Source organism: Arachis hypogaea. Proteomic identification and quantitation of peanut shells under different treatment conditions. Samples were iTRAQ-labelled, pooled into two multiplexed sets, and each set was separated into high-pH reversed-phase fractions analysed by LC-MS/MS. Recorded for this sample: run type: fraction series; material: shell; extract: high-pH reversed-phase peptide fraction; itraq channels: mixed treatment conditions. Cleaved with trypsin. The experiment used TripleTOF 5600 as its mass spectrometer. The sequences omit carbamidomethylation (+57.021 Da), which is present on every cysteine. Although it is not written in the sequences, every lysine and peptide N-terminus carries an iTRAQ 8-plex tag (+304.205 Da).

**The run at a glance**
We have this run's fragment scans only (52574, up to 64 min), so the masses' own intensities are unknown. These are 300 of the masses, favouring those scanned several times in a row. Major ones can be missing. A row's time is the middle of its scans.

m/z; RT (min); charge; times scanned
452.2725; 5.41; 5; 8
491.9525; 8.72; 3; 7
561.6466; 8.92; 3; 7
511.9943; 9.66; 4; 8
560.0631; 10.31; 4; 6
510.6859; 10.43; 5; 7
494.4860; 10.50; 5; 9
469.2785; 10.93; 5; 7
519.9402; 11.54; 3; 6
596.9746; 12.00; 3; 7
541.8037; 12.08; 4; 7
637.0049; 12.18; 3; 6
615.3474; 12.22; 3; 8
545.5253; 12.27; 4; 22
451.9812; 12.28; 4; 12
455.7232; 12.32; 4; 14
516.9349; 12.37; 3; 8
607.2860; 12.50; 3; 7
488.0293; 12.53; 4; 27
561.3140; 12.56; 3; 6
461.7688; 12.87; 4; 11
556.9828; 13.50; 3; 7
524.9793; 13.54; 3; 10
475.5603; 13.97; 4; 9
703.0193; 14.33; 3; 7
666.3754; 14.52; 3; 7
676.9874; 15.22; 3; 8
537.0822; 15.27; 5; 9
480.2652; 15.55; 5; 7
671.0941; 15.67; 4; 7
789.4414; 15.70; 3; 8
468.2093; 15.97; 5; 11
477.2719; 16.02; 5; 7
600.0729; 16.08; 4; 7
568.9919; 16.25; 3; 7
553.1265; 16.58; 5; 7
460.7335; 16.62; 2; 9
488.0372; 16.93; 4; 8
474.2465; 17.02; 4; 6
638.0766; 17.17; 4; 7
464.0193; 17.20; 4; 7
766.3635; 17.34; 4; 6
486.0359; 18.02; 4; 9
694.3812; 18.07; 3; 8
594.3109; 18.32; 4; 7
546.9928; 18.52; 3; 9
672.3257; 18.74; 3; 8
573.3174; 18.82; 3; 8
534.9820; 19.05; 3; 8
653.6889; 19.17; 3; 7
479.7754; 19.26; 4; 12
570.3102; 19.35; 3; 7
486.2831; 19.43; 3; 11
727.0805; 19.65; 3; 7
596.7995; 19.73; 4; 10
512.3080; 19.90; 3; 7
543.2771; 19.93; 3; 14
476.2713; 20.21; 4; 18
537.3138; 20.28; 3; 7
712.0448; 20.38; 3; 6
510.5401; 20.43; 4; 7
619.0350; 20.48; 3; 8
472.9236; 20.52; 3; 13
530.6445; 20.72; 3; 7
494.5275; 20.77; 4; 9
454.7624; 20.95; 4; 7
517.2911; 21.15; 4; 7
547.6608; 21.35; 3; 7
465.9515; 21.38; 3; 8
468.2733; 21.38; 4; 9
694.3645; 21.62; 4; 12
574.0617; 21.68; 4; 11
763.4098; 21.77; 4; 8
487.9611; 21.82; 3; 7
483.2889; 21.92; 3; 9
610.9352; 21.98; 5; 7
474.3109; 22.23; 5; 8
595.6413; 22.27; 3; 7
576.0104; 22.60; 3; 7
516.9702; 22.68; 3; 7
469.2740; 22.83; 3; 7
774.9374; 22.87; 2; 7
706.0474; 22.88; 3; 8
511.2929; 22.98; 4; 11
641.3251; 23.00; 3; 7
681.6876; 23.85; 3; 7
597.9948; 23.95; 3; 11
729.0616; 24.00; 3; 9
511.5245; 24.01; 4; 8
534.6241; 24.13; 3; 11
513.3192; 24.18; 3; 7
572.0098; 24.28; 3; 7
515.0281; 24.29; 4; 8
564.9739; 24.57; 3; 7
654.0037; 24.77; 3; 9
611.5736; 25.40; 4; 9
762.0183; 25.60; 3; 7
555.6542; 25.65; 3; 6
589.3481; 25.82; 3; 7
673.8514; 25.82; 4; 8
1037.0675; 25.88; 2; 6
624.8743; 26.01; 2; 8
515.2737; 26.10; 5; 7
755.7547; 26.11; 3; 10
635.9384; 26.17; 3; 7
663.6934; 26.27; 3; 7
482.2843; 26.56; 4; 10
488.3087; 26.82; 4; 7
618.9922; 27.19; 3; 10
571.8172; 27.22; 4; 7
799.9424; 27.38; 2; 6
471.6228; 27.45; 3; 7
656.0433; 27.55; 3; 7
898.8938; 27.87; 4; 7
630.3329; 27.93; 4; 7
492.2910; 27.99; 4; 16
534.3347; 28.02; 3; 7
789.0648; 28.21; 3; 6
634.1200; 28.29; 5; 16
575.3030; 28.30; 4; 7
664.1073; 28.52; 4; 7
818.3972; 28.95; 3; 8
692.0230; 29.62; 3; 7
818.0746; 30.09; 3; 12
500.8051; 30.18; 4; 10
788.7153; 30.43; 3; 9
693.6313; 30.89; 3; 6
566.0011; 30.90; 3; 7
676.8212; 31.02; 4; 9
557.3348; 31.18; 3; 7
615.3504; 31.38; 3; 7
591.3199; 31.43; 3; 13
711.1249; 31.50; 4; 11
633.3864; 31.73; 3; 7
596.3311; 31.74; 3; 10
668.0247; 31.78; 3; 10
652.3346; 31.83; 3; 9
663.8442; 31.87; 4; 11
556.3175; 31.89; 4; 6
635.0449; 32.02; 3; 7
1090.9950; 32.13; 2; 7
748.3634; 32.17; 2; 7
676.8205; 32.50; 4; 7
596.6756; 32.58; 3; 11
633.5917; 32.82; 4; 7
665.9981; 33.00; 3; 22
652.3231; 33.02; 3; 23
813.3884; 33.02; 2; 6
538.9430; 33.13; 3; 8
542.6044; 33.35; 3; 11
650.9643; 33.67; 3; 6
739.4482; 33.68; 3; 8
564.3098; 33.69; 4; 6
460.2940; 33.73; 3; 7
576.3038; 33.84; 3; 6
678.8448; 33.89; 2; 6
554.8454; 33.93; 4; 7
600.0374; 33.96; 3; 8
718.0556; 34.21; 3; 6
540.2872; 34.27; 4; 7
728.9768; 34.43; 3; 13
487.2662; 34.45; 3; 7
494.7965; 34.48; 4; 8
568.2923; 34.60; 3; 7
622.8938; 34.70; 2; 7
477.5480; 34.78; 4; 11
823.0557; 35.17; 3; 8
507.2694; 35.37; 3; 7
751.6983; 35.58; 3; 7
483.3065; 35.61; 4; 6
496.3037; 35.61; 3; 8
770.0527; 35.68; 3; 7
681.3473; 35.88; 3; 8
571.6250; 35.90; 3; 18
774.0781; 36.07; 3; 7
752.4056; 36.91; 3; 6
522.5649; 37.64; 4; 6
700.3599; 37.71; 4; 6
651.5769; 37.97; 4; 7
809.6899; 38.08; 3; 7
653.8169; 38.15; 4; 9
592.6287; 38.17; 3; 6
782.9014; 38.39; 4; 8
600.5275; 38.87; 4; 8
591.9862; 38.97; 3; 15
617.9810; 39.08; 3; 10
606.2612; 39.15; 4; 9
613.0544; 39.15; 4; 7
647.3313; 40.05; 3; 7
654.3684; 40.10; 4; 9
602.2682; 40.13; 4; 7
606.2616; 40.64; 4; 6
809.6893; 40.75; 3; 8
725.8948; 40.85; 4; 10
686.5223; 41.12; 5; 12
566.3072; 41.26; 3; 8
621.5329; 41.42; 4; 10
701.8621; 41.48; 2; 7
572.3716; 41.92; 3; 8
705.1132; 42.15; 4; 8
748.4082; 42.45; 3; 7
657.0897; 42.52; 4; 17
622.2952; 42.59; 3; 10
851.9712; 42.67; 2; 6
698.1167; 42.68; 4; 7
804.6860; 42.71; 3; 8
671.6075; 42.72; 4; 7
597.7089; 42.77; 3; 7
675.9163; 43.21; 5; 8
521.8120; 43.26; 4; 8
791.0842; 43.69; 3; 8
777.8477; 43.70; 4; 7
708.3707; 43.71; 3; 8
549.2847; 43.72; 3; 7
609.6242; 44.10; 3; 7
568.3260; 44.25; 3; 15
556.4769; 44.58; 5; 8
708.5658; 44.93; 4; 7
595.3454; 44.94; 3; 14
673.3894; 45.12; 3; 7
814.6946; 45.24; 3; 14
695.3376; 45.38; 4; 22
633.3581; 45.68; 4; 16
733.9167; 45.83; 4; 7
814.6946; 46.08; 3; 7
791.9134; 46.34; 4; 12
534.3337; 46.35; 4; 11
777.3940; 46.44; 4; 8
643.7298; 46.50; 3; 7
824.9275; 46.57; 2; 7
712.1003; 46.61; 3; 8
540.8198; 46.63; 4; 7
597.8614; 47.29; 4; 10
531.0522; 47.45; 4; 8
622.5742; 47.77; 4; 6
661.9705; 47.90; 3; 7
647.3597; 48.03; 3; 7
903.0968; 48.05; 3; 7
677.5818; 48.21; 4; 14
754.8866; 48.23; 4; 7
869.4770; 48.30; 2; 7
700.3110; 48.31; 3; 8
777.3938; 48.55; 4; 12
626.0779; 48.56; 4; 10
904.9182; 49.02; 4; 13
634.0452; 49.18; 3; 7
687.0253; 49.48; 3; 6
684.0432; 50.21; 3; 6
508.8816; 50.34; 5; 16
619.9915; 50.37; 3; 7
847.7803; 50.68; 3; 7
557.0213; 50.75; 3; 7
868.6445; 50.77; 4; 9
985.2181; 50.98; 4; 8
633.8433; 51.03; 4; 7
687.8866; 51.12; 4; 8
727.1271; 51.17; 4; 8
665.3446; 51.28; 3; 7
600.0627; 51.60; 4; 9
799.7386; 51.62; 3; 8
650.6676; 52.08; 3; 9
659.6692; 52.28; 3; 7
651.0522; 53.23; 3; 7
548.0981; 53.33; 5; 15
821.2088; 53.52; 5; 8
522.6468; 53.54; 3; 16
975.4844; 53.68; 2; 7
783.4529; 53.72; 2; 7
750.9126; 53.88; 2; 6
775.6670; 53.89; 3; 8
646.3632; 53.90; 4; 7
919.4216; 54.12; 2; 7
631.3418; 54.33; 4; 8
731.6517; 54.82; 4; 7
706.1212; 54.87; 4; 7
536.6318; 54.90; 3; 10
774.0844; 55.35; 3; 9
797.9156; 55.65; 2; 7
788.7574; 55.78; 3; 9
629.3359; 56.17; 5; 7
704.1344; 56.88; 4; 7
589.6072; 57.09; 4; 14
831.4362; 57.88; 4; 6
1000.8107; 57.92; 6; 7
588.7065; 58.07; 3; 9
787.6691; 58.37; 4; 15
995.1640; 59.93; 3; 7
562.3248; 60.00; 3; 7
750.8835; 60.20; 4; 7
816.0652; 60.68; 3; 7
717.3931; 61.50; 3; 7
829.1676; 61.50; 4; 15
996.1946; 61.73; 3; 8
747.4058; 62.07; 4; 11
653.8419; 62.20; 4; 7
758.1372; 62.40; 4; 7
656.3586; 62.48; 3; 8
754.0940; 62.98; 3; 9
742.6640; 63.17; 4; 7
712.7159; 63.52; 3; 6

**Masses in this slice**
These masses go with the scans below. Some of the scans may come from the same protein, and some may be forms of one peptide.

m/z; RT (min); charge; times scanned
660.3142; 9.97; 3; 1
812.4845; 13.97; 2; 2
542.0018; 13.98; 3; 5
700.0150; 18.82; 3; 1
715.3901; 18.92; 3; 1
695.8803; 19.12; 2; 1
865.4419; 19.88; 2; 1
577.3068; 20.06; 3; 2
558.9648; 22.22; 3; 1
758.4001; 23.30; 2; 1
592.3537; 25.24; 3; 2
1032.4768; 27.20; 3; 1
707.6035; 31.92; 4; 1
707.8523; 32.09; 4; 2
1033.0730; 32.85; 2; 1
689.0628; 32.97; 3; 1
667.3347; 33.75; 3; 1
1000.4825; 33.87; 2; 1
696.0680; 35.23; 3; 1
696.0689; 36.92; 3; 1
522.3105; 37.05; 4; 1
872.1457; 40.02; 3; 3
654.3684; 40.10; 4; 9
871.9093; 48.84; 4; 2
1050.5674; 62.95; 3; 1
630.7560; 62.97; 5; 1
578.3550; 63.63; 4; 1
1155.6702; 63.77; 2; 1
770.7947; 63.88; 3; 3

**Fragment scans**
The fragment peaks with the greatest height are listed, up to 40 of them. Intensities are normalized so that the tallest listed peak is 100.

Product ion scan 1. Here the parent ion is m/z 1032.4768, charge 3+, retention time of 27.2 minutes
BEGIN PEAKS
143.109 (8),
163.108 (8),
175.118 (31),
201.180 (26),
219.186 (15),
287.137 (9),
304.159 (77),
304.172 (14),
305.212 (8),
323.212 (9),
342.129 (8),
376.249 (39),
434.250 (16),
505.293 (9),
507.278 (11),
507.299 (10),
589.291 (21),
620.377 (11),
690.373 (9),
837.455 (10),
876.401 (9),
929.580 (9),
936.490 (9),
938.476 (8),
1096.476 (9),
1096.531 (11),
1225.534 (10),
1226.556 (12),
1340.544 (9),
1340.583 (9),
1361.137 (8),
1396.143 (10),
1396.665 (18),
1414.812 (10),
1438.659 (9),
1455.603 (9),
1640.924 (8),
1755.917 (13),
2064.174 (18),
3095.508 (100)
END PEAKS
Matched peaks: 304.159 y2; 376.249 b1; 175.118 y1; 589.291 y5; 1396.665 b24 2+; 1755.917 b14; 620.377 b3; 507.299 b2; 1414.812 b11; 1225.534 y11; 1096.476 y10; 1455.603 y13; 876.401 y8; 287.137 y2-NH3; 1340.544 y12; 305.212 whole tag; 342.129 internal PED; 1640.924 b13
Call: AMLGLRPGLSNPEDDEGYSAEGLDER - 90%
Source protein: Glycosyltransferase (Ahy_Scaffold1g107358, A0A444WVK5)

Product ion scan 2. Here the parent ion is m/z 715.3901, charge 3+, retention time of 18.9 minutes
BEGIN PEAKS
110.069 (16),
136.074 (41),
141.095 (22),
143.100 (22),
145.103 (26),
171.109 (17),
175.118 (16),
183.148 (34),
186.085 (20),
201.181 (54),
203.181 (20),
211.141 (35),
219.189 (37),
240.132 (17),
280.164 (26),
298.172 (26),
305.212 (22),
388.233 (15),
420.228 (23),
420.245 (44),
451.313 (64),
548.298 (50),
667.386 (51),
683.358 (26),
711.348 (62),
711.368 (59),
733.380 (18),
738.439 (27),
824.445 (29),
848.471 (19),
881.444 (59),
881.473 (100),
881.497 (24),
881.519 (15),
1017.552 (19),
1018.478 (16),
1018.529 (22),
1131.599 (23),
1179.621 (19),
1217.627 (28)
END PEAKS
Matched peaks: 881.473 b5; 451.313 y1; 711.368 b3; 667.386 y3; 548.298 b2; 420.245 b1; 136.074 imm(Y); 824.445 b4; 738.439 y4; 683.358 a3; 305.212 whole tag; 848.471 y5-H2O; 1179.621 b8
Call: DQYIGIANVQATDK - 99%
Source protein: GH10 domain-containing protein (Ahy_A06g030778, A0A445CXK2)

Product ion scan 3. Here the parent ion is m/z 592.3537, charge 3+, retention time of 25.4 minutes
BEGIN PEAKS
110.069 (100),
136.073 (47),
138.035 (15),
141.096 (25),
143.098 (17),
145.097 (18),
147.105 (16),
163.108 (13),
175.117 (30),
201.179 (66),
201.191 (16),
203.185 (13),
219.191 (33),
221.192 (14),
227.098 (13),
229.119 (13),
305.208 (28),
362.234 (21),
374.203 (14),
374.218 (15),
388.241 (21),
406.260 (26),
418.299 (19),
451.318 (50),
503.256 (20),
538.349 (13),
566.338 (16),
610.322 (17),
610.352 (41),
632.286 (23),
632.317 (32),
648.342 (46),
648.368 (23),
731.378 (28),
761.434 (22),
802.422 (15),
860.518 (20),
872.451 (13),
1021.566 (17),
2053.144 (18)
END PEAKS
Matched peaks: 110.069 imm(H); 451.318 y1; 648.342 b3; 761.434 b4; 860.518 b5; 418.299 b1; 566.338 y2
Call: IDDIVIHVDK - 99%
Source protein: non-specific serine/threonine protein kinase (Ahy_A01g000270, A0A445EK21)

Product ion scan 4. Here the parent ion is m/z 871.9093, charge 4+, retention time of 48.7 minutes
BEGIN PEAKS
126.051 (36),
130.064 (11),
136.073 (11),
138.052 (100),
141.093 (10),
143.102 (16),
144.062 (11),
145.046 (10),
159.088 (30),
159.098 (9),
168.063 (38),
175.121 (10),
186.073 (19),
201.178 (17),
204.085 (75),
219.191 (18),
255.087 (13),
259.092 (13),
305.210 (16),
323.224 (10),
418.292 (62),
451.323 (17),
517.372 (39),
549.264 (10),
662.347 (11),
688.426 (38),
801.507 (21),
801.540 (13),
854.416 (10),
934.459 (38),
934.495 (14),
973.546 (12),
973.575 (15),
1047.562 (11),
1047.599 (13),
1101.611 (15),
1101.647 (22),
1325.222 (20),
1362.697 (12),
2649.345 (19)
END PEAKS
Matched peaks: -
Call: unassigned

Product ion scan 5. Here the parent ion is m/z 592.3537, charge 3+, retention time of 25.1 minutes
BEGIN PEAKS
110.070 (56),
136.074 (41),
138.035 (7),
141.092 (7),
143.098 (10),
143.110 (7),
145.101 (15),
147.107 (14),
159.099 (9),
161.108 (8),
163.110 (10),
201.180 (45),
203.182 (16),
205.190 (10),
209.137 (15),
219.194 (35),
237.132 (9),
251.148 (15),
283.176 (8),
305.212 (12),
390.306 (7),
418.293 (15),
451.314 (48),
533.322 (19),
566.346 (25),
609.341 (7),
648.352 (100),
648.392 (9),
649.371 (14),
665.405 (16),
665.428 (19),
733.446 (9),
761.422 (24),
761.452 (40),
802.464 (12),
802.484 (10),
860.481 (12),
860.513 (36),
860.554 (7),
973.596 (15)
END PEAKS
Same precursor as scan 3 and at about the same time. The peaks in common include scan 3's b1, b3, b4, b5, y1 and y2.
Matched peaks: 648.352 b3; 110.070 imm(H); 451.314 y1; 860.513 b5; 566.346 y2; 761.422 b4; 533.322 b2; 665.405 y3; 209.137 internal HV-CO; 973.596 b6; 251.148 internal IH; 418.293 b1; 802.464 y4; 305.212 whole tag; 648.392 y3-NH3; 237.132 internal HV; 390.306 a1
Call: IDDIVIHVDK - 99%
Source protein: non-specific serine/threonine protein kinase (Ahy_A01g000270, A0A445EK21)

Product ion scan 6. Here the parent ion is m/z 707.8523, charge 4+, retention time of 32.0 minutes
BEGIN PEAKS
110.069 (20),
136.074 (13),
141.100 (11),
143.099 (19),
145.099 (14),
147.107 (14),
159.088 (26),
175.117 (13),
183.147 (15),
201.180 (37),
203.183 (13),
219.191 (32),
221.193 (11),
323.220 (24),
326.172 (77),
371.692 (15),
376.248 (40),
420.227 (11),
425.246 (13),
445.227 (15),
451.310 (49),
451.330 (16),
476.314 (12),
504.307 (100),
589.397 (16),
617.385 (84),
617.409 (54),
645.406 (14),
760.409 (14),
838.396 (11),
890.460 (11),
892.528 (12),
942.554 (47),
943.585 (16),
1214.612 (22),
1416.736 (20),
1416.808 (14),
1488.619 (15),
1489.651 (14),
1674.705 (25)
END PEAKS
Matched peaks: 504.307 b2; 617.385 b3; 326.172 internal PLD; 451.310 y1; 942.554 b6; 376.248 b1; 1674.705 y11; 110.069 imm(H); 589.397 a3; 1488.619 y10; 645.406 y3; 476.314 a2
Call: AQIPLDVIWN(deam)DDDHMDGHK - 60%; or AQIPLDVIWNDDDHMDGHK isolated at M+1 - 25%; or none of these - 15%
Either deamidation, or the instrument picked a heavier isotope.
Source protein: Alpha-xylosidase (Ahy_A05g022241, A0A445D029)

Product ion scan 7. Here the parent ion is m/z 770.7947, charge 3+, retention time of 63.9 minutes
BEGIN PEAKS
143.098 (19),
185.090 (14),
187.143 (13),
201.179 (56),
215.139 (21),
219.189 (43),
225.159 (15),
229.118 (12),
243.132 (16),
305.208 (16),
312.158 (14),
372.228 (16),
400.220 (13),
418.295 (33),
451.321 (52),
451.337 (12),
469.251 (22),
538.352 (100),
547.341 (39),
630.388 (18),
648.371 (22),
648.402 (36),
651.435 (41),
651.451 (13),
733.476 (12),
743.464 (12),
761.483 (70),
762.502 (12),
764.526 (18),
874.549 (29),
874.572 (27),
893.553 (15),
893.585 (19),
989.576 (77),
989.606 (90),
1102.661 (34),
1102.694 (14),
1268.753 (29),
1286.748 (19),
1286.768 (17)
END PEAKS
Matched peaks: 538.352 y2; 989.606 y6-NH3; 989.576 b6; 761.483 b4; 451.321 y1; 651.435 y3; 547.341 b2; 1102.661 b7; 418.295 b1; 874.549 b5; 215.139 internal TL; 1286.748 b9-H2O; 764.526 y4; 630.388 b3-H2O; 243.132 internal IE; 893.553 y5; 187.143 internal TL-CO; 733.476 a4; 743.464 b4-H2O; 229.118 internal ID
Call: LETLIDLTTIEILSK - 99%
Source protein: Lipoxygenase (Pnlox2, Q4JME7)

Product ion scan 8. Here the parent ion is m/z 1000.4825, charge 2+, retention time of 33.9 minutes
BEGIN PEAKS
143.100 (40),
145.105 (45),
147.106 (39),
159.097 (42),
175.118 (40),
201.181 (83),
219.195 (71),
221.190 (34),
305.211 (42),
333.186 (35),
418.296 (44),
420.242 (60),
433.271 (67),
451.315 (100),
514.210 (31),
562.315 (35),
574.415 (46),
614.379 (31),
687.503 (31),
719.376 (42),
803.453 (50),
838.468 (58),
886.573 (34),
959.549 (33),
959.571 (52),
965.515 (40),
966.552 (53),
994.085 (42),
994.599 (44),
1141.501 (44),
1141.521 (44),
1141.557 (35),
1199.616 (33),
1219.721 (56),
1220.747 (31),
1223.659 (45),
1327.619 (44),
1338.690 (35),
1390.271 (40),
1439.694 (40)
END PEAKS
Matched peaks: 433.271 b1; 838.468 b4; 719.376 y7; 305.211 whole tag; 175.118 y1; 333.186 y3; 562.315 b2
Call: QELYQWESVAESAR - 90%
Source protein: Alpha-xylosidase (Ahy_A05g022241, A0A445D029) (or a close relative)

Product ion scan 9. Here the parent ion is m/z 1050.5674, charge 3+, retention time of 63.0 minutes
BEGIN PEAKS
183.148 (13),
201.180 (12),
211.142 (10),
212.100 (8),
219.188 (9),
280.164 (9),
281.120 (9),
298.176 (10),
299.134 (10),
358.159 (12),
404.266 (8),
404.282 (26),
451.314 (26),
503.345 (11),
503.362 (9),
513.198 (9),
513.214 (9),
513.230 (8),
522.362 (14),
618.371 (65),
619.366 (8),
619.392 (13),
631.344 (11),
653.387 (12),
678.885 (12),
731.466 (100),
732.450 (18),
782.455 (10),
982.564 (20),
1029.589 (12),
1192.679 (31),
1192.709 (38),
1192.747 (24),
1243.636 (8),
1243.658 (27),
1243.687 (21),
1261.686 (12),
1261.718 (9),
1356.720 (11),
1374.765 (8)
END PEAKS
Matched peaks: 731.466 b4; 618.371 b3; 1192.679 y8; 1243.658 b9-H2O; 451.314 y1; 404.282 b1; 982.564 y6; 522.362 y2; 183.148 internal IP-CO; 1261.686 b9; 1029.589 b7; 358.159 internal LDE; 653.387 y3; 503.345 b2; 211.142 internal IP; 299.134 internal PNS; 298.176 internal PIS; 280.164 internal PIS-H2O; 1374.765 b10
Call: VVDIPNSMTILDELLPISIEMAK - 99%
Source protein: RmlD-like substrate binding domain-containing protein (Ahy_B01g054070, A0A445AT83)

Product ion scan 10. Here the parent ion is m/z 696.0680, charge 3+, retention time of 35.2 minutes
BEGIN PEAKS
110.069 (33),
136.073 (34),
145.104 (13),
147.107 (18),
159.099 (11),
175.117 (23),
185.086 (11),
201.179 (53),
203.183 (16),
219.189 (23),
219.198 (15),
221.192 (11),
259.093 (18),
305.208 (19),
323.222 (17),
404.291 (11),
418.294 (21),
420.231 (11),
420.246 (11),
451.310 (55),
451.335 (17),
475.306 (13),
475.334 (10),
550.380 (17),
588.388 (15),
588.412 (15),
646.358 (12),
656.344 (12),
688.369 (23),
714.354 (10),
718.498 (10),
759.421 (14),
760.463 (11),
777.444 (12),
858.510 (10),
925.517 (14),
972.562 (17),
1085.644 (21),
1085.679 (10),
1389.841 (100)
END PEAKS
Matched peaks: -
Call: no confident match

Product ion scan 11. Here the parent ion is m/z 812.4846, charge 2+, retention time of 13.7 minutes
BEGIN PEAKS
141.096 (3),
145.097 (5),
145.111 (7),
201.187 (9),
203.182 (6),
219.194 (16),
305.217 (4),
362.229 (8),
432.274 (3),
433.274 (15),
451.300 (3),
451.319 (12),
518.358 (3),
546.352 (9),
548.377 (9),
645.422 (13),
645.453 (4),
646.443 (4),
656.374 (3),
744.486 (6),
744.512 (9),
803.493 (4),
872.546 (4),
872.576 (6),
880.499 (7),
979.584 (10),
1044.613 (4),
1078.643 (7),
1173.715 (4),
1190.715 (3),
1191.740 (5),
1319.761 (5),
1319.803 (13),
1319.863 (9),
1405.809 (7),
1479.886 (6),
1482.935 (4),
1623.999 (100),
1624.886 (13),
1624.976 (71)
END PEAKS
Matched peaks: 433.274 b2; 645.422 b4; 451.319 y1; 979.584 y6; 546.352 b3; 362.229 b1; 1078.643 y7; 880.499 y5; 744.486 b5; 1191.740 y8; 803.493 p-H2O 2+; 872.546 b6; 1173.715 y8-H2O; 518.358 a3
Call: GALVVQTAEK - 99%
Source protein: MI domain-containing protein (Ahy_B01g054119, A0A445ATC1)

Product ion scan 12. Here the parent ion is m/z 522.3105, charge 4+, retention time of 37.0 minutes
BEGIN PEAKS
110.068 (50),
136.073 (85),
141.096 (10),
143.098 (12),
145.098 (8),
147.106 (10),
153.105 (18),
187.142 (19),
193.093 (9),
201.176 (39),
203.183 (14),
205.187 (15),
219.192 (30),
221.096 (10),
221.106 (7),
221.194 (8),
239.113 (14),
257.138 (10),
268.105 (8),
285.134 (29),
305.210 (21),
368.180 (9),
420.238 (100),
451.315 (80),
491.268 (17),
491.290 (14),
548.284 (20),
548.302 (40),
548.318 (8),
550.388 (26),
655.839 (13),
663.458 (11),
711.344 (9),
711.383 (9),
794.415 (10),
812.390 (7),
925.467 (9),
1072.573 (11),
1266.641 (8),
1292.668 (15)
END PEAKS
Matched peaks: 420.238 b1; 136.073 imm(Y); 451.315 y1; 548.302 b3; 285.134 internal FH; 550.388 y2; 491.268 b2; 1292.668 b9-H2O; 239.113 internal HT; 655.839 b9 2+; 1072.573 b7; 663.458 y3; 257.138 internal FH-CO
Call: N(deam)AGYTIFHTLIVK - 99%
Source protein: Stem 28 kDa glycoprotein (Ahy_B09g095017, A0A444XCQ6)

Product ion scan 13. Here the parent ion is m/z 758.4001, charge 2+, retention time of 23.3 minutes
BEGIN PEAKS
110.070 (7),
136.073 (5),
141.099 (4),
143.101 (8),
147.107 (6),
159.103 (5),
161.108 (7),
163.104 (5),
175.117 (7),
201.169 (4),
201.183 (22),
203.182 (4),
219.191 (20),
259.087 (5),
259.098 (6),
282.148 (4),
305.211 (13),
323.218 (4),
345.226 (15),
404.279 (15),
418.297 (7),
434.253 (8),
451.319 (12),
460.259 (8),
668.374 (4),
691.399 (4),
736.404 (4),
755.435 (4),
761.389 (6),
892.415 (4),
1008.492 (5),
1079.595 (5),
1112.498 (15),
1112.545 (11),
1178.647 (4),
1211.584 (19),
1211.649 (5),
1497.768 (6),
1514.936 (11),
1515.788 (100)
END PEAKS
Matched peaks: 404.279 b1; 345.226 y3; 1112.498 y10; 305.211 whole tag; 460.259 y4; 175.117 y1; 761.389 y7; 136.073 imm(Y); 892.415 y8
Call: VGYMVSDDLGR - 90%
Source protein: Glycosyltransferase (Ahy_Scaffold1g107358, A0A444WVK5)

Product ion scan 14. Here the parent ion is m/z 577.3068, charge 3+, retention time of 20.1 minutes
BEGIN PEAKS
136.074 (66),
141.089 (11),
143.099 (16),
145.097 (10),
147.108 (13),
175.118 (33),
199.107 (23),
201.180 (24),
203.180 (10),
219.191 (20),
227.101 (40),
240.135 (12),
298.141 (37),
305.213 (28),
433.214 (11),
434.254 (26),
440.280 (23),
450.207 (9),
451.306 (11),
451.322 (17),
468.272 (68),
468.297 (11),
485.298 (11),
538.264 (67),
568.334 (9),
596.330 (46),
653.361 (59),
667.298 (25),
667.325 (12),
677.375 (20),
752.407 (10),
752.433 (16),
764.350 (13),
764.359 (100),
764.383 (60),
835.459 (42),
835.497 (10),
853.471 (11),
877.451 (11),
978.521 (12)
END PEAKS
Matched peaks: 764.359 y6; 468.272 b1; 538.264 y4; 136.074 imm(Y); 653.361 b3; 596.330 b2; 835.459 b5-H2O; 227.101 internal PE; 298.141 internal PEA; 175.118 y1; 305.213 whole tag; 667.298 y5; 440.280 a1; 199.107 internal PE-CO; 752.433 b4; 877.451 y7; 853.471 b5; 568.334 a2; 450.207 y3-NH3
Call: YQGVTIPEAYER - 99%
Source protein: Glucose-6-phosphate 1-dehydrogenase (Ahy_B01g051373, A0A445ALT1)

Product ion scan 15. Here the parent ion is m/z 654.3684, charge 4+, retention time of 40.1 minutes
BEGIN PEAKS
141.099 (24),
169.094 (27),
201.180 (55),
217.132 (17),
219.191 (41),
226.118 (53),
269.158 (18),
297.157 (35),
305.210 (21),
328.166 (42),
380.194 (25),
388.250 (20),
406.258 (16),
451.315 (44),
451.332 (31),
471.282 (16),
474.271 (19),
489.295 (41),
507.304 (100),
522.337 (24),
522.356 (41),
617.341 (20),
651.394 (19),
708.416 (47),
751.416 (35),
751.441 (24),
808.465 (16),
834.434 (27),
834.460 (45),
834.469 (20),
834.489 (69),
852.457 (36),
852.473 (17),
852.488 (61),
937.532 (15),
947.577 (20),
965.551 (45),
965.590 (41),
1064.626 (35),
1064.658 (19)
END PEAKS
Matched peaks: 507.304 b2; 226.118 internal PAG; 708.416 y4; 965.551 b6; 451.315 y1; 489.295 b2-H2O; 522.356 y2; 297.157 internal PAGA; 1064.626 b7; 305.210 whole tag; 617.341 y10 2+; 834.469 b5-H2O; 651.394 y3; 852.473 b5; 406.258 b1; 937.532 y6
Call: TTPFTLVVAFPAGATQGEAK - 99%
Source protein: a variant or close relative of Alpha-xylosidase (Ahy_A05g022241, A0A445D029)

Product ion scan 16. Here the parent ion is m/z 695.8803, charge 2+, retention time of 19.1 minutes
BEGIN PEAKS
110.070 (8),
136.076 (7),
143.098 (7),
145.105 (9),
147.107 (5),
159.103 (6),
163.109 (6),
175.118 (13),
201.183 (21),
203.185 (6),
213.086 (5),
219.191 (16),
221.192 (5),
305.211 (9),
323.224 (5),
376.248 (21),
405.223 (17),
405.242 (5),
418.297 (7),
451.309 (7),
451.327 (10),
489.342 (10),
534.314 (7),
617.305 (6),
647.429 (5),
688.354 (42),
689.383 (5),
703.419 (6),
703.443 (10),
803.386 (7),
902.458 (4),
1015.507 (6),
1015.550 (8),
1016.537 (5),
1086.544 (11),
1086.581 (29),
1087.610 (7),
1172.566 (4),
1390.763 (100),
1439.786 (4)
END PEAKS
Matched peaks: 1390.763 p; 688.354 y6; 376.248 b1; 405.223 y3; 175.118 y1; 489.342 b2; 305.211 whole tag; 803.386 y7; 1015.507 y9; 703.419 b4; 617.305 y5; 902.458 y8
Call: ALVDAPDMVR - 99%
Source protein: Large ribosomal subunit protein eL14 domain-containing protein (Ahy_B06g080168, A0A444YH83)

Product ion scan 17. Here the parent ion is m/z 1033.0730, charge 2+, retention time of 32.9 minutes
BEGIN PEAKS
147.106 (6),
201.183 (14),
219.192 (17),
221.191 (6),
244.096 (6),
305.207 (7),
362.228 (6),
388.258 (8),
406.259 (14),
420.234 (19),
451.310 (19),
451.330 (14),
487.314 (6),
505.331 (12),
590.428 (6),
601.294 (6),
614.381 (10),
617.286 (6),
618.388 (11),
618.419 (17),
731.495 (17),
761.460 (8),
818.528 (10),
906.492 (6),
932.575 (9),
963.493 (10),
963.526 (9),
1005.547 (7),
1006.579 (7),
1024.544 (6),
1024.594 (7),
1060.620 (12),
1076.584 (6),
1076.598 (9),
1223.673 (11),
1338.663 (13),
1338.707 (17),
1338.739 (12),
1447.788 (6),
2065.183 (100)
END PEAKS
Matched peaks: 2065.183 p; 451.310 y1; 731.495 b4; 618.419 b3; 406.259 b1; 505.331 b2; 1060.620 b7; 614.381 y2; 818.528 b5; 932.575 b6; 761.460 y3; 1024.594 p-NH3 2+; 487.314 b2-H2O; 1447.788 y9; 590.428 a3
Call: TVIISNQPFFYK - 99%
Source protein: Nucleotidyltransferase (Ahy_B09g099898, A0A444XV17)

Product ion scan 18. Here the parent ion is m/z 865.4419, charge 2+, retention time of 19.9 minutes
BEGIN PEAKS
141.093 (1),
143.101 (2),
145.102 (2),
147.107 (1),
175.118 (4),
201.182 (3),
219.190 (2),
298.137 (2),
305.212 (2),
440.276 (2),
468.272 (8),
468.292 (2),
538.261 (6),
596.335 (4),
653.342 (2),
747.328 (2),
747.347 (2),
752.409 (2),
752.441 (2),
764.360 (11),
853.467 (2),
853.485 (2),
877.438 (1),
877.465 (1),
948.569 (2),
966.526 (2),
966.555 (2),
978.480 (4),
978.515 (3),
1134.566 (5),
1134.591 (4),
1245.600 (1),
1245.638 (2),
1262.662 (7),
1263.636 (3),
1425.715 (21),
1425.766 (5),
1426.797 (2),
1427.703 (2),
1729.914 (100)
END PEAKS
The same neutral mass as scan 14, in a different charge state and at about the same time. Recurring here: scan 14's b1, b2, b5, y1, y4, y6 and y7.
Matched peaks: 764.360 y6; 468.272 b1; 1262.662 y11; 538.261 y4; 1134.591 y10; 175.118 y1; 596.335 b2; 978.480 y8; 440.276 a1; 305.212 whole tag; 966.555 b6; 747.328 y6-NH3; 853.467 b5; 298.137 internal PEA; 877.438 y7; 1245.600 y11-NH3
Call: YQGVTIPEAYER - 99%
Source protein: Glucose-6-phosphate 1-dehydrogenase (Ahy_B01g051373, A0A445ALT1)

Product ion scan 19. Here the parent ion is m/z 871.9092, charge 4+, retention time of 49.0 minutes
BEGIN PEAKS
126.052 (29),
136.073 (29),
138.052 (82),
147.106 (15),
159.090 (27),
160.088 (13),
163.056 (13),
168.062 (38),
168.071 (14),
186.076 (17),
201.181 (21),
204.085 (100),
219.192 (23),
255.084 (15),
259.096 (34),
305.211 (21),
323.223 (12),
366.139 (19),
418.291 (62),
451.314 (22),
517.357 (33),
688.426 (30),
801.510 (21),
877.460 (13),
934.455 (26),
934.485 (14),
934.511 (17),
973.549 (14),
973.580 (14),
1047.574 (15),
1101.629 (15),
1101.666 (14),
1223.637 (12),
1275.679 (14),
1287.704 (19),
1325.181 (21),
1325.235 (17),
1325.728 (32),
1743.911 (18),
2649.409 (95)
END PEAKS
Matched peaks: 204.085 HexNAc oxonium; 2649.409 Y1; 418.291 b1; 168.062 HexNAc-2H2O oxonium; 517.357 b2; 688.426 b4; 159.090 imm(W); 1325.181 Y1 2+; 305.211 whole tag; 801.510 b5; 1287.704 b9; 366.139 HexHexNAc oxonium; 186.076 HexNAc-H2O oxonium; 1101.629 b8; 973.549 b7; 1223.637 Y0 2+
Call: IVGNIGDQWSDILGTNIGNR plus an N-glycan near 1038 Da; its composition is open - 90%
Source protein: Stem 28 kDa glycoprotein (Ahy_B09g095017, A0A444XCQ6)

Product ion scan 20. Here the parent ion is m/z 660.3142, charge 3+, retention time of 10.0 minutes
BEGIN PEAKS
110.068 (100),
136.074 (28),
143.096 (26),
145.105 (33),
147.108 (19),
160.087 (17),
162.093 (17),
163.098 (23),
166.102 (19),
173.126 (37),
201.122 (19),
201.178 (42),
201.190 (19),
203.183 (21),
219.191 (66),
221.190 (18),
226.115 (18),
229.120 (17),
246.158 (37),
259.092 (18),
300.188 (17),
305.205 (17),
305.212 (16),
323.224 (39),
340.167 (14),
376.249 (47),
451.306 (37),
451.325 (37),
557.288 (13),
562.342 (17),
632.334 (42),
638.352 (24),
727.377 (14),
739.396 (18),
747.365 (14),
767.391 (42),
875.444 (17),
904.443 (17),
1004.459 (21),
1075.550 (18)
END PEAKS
Matched peaks: 376.249 b1; 632.334 y6; 767.391 b4; 246.158 y2; 638.352 b3; 1004.459 y9; 739.396 a4; 904.443 b5; 305.212 whole tag; 747.365 y7
Call: AFN(deam)EHAEQDGSIEAR - 98%
Source protein: MSP domain-containing protein (Ahy_B02g061606, A0A445ALD8)

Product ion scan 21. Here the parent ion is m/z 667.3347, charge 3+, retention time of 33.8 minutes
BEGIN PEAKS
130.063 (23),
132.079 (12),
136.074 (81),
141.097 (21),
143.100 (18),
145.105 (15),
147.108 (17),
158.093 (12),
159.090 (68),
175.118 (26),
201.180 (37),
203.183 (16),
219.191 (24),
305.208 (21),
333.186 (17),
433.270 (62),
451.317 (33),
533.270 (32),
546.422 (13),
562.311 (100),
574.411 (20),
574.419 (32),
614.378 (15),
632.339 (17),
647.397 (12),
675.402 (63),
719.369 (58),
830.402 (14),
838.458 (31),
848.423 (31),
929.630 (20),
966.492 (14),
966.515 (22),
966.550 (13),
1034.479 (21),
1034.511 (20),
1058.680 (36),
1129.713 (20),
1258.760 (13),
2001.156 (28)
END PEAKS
The same neutral mass as scan 8, in a different charge state and at about the same time. The peaks in common include that scan's b1, b2, b4, y1, y3 and y7.
Matched peaks: 562.311 b2; 136.074 imm(Y); 159.090 imm(W); 675.402 b3; 433.270 b1; 719.369 y7; 533.270 y5; 848.423 y8; 838.458 b4; 175.118 y1; 966.515 b5; 1034.479 y9; 333.186 y3; 632.339 y6; 830.402 y8-H2O; 158.093 y1-NH3; 647.397 a3
Call: QELYQWESVAESAR - 99%
Source protein: Alpha-xylosidase (Ahy_A05g022241, A0A445D029) (or a close relative)

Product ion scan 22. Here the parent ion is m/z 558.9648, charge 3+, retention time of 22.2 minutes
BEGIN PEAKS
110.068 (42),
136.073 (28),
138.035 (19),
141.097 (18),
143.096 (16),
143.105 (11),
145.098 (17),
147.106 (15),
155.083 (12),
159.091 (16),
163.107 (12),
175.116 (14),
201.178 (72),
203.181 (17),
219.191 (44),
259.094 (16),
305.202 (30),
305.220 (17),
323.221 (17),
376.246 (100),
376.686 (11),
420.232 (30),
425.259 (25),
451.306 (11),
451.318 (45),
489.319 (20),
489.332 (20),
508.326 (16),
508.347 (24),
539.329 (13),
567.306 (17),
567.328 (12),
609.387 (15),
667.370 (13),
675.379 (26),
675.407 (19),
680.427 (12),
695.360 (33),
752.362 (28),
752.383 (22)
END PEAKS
Matched peaks: 175.116 y1
Call: LLDTEGEAHLDR isolated at M+2 - 40%; or none of these - 60%
Source protein: MI domain-containing protein (Ahy_B01g054119, A0A445ATC1), if the peptide is right

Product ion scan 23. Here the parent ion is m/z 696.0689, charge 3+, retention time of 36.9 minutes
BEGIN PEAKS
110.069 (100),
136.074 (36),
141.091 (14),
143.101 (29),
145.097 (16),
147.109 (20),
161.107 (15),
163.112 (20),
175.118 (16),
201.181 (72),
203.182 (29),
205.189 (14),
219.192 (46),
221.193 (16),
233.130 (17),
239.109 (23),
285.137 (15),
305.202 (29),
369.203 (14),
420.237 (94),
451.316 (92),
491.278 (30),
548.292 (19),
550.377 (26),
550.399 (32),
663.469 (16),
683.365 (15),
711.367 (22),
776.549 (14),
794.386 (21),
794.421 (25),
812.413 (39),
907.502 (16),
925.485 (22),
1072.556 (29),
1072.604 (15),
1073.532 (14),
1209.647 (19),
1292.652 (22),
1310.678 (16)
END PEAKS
The same neutral mass as scan 12, in a different charge state and at about the same time. Shared peaks include scan 12's b1, b2, b3, b7, y1, y2 and y3.
Matched peaks: 110.069 imm(H); 420.237 b1; 451.316 y1; 812.413 b5; 136.074 imm(Y); 491.278 b2; 1072.556 b7; 550.377 y2; 1292.652 b9-H2O; 925.485 b6; 711.367 b4; 794.386 b5-H2O; 548.292 b3; 663.469 y3; 1310.678 b9; 683.365 a4; 776.549 y4
Call: N(deam)AGYTIFHTLIVK - 99%
Source protein: Stem 28 kDa glycoprotein (Ahy_B09g095017, A0A444XCQ6)

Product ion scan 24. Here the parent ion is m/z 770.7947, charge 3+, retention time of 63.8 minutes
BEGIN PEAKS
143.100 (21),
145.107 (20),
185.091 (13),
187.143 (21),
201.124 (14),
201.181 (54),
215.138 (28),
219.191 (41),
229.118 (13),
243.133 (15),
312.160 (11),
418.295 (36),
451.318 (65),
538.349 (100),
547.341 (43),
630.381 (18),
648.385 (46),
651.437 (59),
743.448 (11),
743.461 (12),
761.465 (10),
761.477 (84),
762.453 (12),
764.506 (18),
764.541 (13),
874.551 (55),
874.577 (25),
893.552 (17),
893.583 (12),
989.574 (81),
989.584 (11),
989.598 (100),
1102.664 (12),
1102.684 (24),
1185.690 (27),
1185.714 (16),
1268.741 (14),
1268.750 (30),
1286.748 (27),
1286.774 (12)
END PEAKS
The same precursor as scan 7 and at about the same time. Shared peaks include scan 7's b4, b5, b6, b7, y1, y2, y3 and y5.
Matched peaks: 538.349 y2; 761.477 b4; 451.318 y1; 651.437 y3; 874.551 b5; 648.385 b3; 547.341 b2; 418.295 b1; 215.138 internal TL; 1286.748 b9-H2O; 187.143 internal TL-CO; 630.381 b3-H2O; 764.506 y4; 893.552 y5; 1185.714 b8-H2O; 243.133 internal IE; 201.124 internal LS; 229.118 internal ID; 743.461 b4-H2O; 1102.664 b7; 989.584 b6
Call: LETLIDLTTIEILSK - 99%
Source protein: Lipoxygenase (Pnlox2, Q4JME7)

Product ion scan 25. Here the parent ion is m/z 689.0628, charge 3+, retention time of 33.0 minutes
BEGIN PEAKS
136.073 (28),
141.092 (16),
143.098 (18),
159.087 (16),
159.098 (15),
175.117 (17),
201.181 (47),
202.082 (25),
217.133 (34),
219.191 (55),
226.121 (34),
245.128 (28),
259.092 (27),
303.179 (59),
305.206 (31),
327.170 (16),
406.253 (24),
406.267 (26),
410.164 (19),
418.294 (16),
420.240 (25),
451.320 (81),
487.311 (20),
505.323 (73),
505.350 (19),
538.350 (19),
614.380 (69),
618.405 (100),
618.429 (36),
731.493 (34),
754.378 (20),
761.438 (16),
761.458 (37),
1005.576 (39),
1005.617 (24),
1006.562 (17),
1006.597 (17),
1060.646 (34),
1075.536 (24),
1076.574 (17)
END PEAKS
The same neutral mass as scan 17, at another charge and at about the same time. Shared peaks include that scan's b1, b2, b3, b4, y1, y2 and y3.
Matched peaks: 618.405 b3; 451.320 y1; 505.323 b2; 614.380 y2; 1005.576 y5; 761.458 y3; 226.121 internal QP; 731.493 b4; 217.133 internal PF-CO; 1060.646 b7; 136.073 imm(Y); 245.128 internal PF; 406.267 b1; 202.082 internal SN; 487.311 b2-H2O
Call: TVIISNQPFFYK - 99%
Source protein: Nucleotidyltransferase (Ahy_B09g099898, A0A444XV17)

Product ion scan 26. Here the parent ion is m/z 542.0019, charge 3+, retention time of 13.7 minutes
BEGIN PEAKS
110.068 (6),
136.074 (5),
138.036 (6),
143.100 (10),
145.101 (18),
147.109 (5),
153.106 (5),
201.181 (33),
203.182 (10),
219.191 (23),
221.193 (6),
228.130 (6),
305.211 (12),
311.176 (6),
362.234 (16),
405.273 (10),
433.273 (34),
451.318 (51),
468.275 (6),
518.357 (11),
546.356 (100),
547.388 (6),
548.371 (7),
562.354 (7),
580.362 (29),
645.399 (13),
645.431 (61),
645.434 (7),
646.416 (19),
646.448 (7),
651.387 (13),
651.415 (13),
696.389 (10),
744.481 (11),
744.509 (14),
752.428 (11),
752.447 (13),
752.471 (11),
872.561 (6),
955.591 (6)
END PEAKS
The same neutral mass as scan 11, at another charge and at about the same time. The peaks in common include scan 11's b1, b2, b3, b4, b6 and y1.
Matched peaks: 546.356 b3; 645.431 b4; 451.318 y1; 433.273 b2; 580.362 y2; 362.234 b1; 752.447 y4; 305.211 whole tag; 518.357 a3; 405.273 a2; 562.354 y2-H2O; 872.561 b6; 955.591 b7-H2O
Call: GALVVQTAEK - 99%
Source protein: MI domain-containing protein (Ahy_B01g054119, A0A445ATC1)

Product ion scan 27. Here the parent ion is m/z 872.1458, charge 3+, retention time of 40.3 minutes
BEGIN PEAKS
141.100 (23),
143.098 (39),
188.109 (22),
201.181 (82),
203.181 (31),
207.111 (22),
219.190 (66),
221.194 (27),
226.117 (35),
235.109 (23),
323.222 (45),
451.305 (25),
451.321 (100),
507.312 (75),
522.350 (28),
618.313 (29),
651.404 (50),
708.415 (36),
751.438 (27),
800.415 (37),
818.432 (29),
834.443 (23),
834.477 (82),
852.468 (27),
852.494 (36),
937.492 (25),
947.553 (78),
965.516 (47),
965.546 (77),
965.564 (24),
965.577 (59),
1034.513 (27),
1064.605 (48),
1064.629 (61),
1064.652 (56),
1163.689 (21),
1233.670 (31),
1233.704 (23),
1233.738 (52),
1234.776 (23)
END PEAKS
Same neutral mass as scan 15, in a different charge state and at about the same time. Recurring here: scan 15's b2, b5, b6, b7, y1, y2, y3 and y4.
Matched peaks: 451.321 y1; 834.477 b5-H2O; 947.553 b6-H2O; 507.312 b2; 1064.629 b7; 651.404 y3; 708.415 y4; 226.117 internal PAG; 1233.670 y10; 522.350 y2; 751.438 b4; 852.468 b5; 965.564 b6; 1163.689 b8
Call: TTPFTLVVAFPAGATQGEAK - 99%
Source protein: a variant or close relative of Alpha-xylosidase (Ahy_A05g022241, A0A445D029)

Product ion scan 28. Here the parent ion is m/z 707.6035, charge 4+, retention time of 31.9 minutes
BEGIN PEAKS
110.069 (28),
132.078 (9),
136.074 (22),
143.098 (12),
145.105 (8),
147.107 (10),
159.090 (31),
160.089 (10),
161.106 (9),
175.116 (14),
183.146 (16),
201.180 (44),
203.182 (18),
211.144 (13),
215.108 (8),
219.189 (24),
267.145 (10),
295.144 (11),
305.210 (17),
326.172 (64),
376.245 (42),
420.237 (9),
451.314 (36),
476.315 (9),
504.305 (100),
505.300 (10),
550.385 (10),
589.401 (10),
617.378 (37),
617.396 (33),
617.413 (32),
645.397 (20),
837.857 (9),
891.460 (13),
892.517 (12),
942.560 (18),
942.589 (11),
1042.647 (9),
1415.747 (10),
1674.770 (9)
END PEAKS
Matched peaks: 504.305 b2; 326.172 internal PLD; 376.245 b1; 451.314 y1; 617.396 b3; 159.090 imm(W); 110.069 imm(H); 645.397 y3; 942.560 b6; 305.210 whole tag; 183.146 internal IP-CO; 211.144 internal IP; 891.460 y5; 589.401 a3; 476.315 a2
Call: AQIPLDVIWNDDDHMDGHK - 90%
Source protein: Alpha-xylosidase (Ahy_A05g022241, A0A445D029)

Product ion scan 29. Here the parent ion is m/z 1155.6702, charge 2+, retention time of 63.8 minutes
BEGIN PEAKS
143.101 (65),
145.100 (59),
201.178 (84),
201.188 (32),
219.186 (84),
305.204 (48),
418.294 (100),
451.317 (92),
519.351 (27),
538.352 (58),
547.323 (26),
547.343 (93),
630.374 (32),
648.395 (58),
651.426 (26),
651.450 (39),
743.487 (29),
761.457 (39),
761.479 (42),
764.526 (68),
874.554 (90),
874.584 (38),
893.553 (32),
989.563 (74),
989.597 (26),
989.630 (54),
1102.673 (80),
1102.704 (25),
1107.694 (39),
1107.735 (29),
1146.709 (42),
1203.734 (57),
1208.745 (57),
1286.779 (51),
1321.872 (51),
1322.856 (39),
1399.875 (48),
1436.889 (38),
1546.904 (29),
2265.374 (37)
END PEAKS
The same neutral mass as scan 7, at another charge and at about the same time. Shared peaks include scan 7's b5, b6, b7, y1, y2, y3, y4 and y5.
Matched peaks: 418.294 b1; 547.343 b2; 451.317 y1; 874.554 b5; 1102.673 b7; 764.526 y4; 538.352 y2; 648.395 b3; 1208.745 y8; 1203.734 b8; 989.630 y6-NH3; 1286.779 b9-H2O; 761.479 b4; 1146.709 p-H2O 2+; 1107.694 y7; 893.553 y5; 630.374 b3-H2O; 1546.904 b11; 519.351 a2; 651.426 y3; 989.597 b6
Call: LETLIDLTTIEILSK - 99%
Source protein: Lipoxygenase (Pnlox2, Q4JME7)

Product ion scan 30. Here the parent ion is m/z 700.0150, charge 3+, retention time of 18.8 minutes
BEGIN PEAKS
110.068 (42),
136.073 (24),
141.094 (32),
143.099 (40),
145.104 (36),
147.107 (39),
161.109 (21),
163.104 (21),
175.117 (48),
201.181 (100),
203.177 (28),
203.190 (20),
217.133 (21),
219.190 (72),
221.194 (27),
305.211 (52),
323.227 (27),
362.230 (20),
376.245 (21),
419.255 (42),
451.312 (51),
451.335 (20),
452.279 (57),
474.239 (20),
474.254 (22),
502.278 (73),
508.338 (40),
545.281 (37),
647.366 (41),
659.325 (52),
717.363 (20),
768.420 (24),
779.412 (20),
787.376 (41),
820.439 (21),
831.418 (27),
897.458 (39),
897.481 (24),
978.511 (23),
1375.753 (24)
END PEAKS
Matched peaks: 452.279 b1; 305.211 whole tag; 659.325 y6; 175.117 y1; 787.376 y7; 897.458 b5; 545.281 y5; 768.420 b4; 978.511 b6-H2O; 474.239 y4
Call: FTSQEVDSLQNAGNQR - 99%
Source protein: Arf-GAP domain-containing protein (Ahy_B06g083853, A0A444YQS7)

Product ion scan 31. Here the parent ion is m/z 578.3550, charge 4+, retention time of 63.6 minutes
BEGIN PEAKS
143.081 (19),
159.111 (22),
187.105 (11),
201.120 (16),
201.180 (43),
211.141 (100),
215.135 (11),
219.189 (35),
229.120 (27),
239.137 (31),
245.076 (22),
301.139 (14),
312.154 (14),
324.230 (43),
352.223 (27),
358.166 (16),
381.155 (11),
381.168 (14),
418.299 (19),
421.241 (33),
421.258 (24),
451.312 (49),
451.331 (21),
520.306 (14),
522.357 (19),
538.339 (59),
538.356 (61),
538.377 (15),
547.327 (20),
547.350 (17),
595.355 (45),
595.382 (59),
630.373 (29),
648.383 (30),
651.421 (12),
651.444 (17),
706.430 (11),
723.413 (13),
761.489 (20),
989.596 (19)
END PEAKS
The same neutral mass as scan 7, at another charge and at about the same time. The peaks in common include scan 7's b1, b2, b4, b6, y1, y2 and y3.
Matched peaks: 538.356 y2; 451.312 y1; 648.383 b3; 630.373 b3-H2O; 761.489 b4; 989.596 b6; 418.299 b1; 651.444 y3; 547.350 b2
Call: LETLIDLTTIEILSK - 99%
Source protein: Lipoxygenase (Pnlox2, Q4JME7)

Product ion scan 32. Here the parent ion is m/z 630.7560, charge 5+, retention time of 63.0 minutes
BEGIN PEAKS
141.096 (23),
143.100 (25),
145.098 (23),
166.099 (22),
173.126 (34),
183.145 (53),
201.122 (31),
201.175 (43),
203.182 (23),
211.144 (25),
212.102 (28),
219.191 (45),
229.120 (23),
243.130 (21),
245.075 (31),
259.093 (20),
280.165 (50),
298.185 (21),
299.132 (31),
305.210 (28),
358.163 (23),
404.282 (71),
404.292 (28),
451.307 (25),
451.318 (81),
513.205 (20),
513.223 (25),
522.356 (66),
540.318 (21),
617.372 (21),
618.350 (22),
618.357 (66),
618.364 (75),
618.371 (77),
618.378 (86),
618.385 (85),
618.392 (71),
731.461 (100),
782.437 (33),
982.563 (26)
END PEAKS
Same neutral mass as scan 9, in a different charge state and at about the same time. Shared peaks include scan 9's b1, b3, b4, y1, y2 and y6.
Matched peaks: 731.461 b4; 618.378 b3; 451.318 y1; 404.282 b1; 522.356 y2; 782.437 y4; 305.210 whole tag; 982.563 y6; 358.163 internal LDE
Call: VVDIPNSMTILDELLPISIEMAK - 90%
Source protein: RmlD-like substrate binding domain-containing protein (Ahy_B01g054070, A0A445AT83)

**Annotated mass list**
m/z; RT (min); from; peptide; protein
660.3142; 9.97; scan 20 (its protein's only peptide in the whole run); AFN(deam)EHAEQDGSIEAR; MSP domain-containing protein (A0A445ALD8) (rests on one peptide)
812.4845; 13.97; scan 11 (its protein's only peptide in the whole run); GALVVQTAEK; MI domain-containing protein (A0A445ATC1) (rests on one peptide)
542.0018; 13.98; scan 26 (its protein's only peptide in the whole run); GALVVQTAEK; MI domain-containing protein (A0A445ATC1) (rests on one peptide)
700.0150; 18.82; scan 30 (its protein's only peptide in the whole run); FTSQEVDSLQNAGNQR; Arf-GAP domain-containing protein (A0A444YQS7) (rests on one peptide)
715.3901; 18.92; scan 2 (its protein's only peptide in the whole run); DQYIGIANVQATDK; GH10 domain-containing protein (A0A445CXK2) (rests on one peptide)
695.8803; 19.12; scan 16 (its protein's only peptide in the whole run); ALVDAPDMVR; Large ribosomal subunit protein eL14 domain-containing protein (A0A444YH83) (rests on one peptide)
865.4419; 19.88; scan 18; YQGVTIPEAYER; Glucose-6-phosphate 1-dehydrogenase (A0A445ALT1)
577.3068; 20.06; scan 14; YQGVTIPEAYER; Glucose-6-phosphate 1-dehydrogenase (A0A445ALT1)
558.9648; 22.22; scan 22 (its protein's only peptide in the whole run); LLDTEGEAHLDR isolated at M+2 (only a guess); MI domain-containing protein (A0A445ATC1), if the peptide is right (rests on one peptide)
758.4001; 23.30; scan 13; VGYMVSDDLGR; Glycosyltransferase (A0A444WVK5)
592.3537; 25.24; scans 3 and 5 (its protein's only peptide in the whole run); IDDIVIHVDK; non-specific serine/threonine protein kinase (A0A445EK21) (rests on one peptide)
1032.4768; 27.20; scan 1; AMLGLRPGLSNPEDDEGYSAEGLDER; Glycosyltransferase (A0A444WVK5)
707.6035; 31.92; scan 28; AQIPLDVIWNDDDHMDGHK; Alpha-xylosidase (A0A445D029)
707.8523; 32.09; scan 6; AQIPLDVIWN(deam)DDDHMDGHK (uncertain); Alpha-xylosidase (A0A445D029)
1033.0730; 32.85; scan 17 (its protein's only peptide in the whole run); TVIISNQPFFYK; Nucleotidyltransferase (A0A444XV17) (rests on one peptide)
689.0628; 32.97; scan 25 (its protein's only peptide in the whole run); TVIISNQPFFYK; Nucleotidyltransferase (A0A444XV17) (rests on one peptide)
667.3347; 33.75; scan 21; QELYQWESVAESAR; Alpha-xylosidase (A0A445D029) (or a close relative)
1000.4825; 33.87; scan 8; QELYQWESVAESAR; Alpha-xylosidase (A0A445D029) (or a close relative)
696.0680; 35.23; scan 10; no label; -
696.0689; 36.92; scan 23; N(deam)AGYTIFHTLIVK; Stem 28 kDa glycoprotein (A0A444XCQ6)
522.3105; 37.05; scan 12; N(deam)AGYTIFHTLIVK; Stem 28 kDa glycoprotein (A0A444XCQ6)
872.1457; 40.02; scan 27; TTPFTLVVAFPAGATQGEAK; a variant or close relative of Alpha-xylosidase (A0A445D029)
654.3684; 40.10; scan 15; TTPFTLVVAFPAGATQGEAK; a variant or close relative of Alpha-xylosidase (A0A445D029)
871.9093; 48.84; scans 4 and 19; IVGNIGDQWSDILGTNIGNR, glycosylated (about 1038 Da of glycan, composition uncertain); Stem 28 kDa glycoprotein (A0A444XCQ6)
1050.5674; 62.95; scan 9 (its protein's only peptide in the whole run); VVDIPNSMTILDELLPISIEMAK; RmlD-like substrate binding domain-containing protein (A0A445AT83) (rests on one peptide)
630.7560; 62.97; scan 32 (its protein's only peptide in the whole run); VVDIPNSMTILDELLPISIEMAK; RmlD-like substrate binding domain-containing protein (A0A445AT83) (rests on one peptide)
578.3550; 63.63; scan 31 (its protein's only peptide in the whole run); LETLIDLTTIEILSK; Pnlox2 (rests on one peptide)
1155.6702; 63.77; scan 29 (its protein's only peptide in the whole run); LETLIDLTTIEILSK; Pnlox2 (rests on one peptide)
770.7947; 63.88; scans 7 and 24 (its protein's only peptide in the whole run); LETLIDLTTIEILSK; Pnlox2 (rests on one peptide)

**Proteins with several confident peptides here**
- Scans 1 and 13: 2 peptides of Glycosyltransferase (Ahy_Scaffold1g107358, A0A444WVK5). These scans cover residues 343-368 and 435-445 of its 500 residues.
- Scans 6, 8, 15, 21, 27 and 28: 3 peptides of Alpha-xylosidase (Ahy_A05g022241, A0A445D029) or of its close relatives.
- Scans 12, 19 and 23: 2 peptides of Stem 28 kDa glycoprotein (Ahy_B09g095017, A0A444XCQ6). These scans cover residues 197-209 and 237-256 of its 268 residues.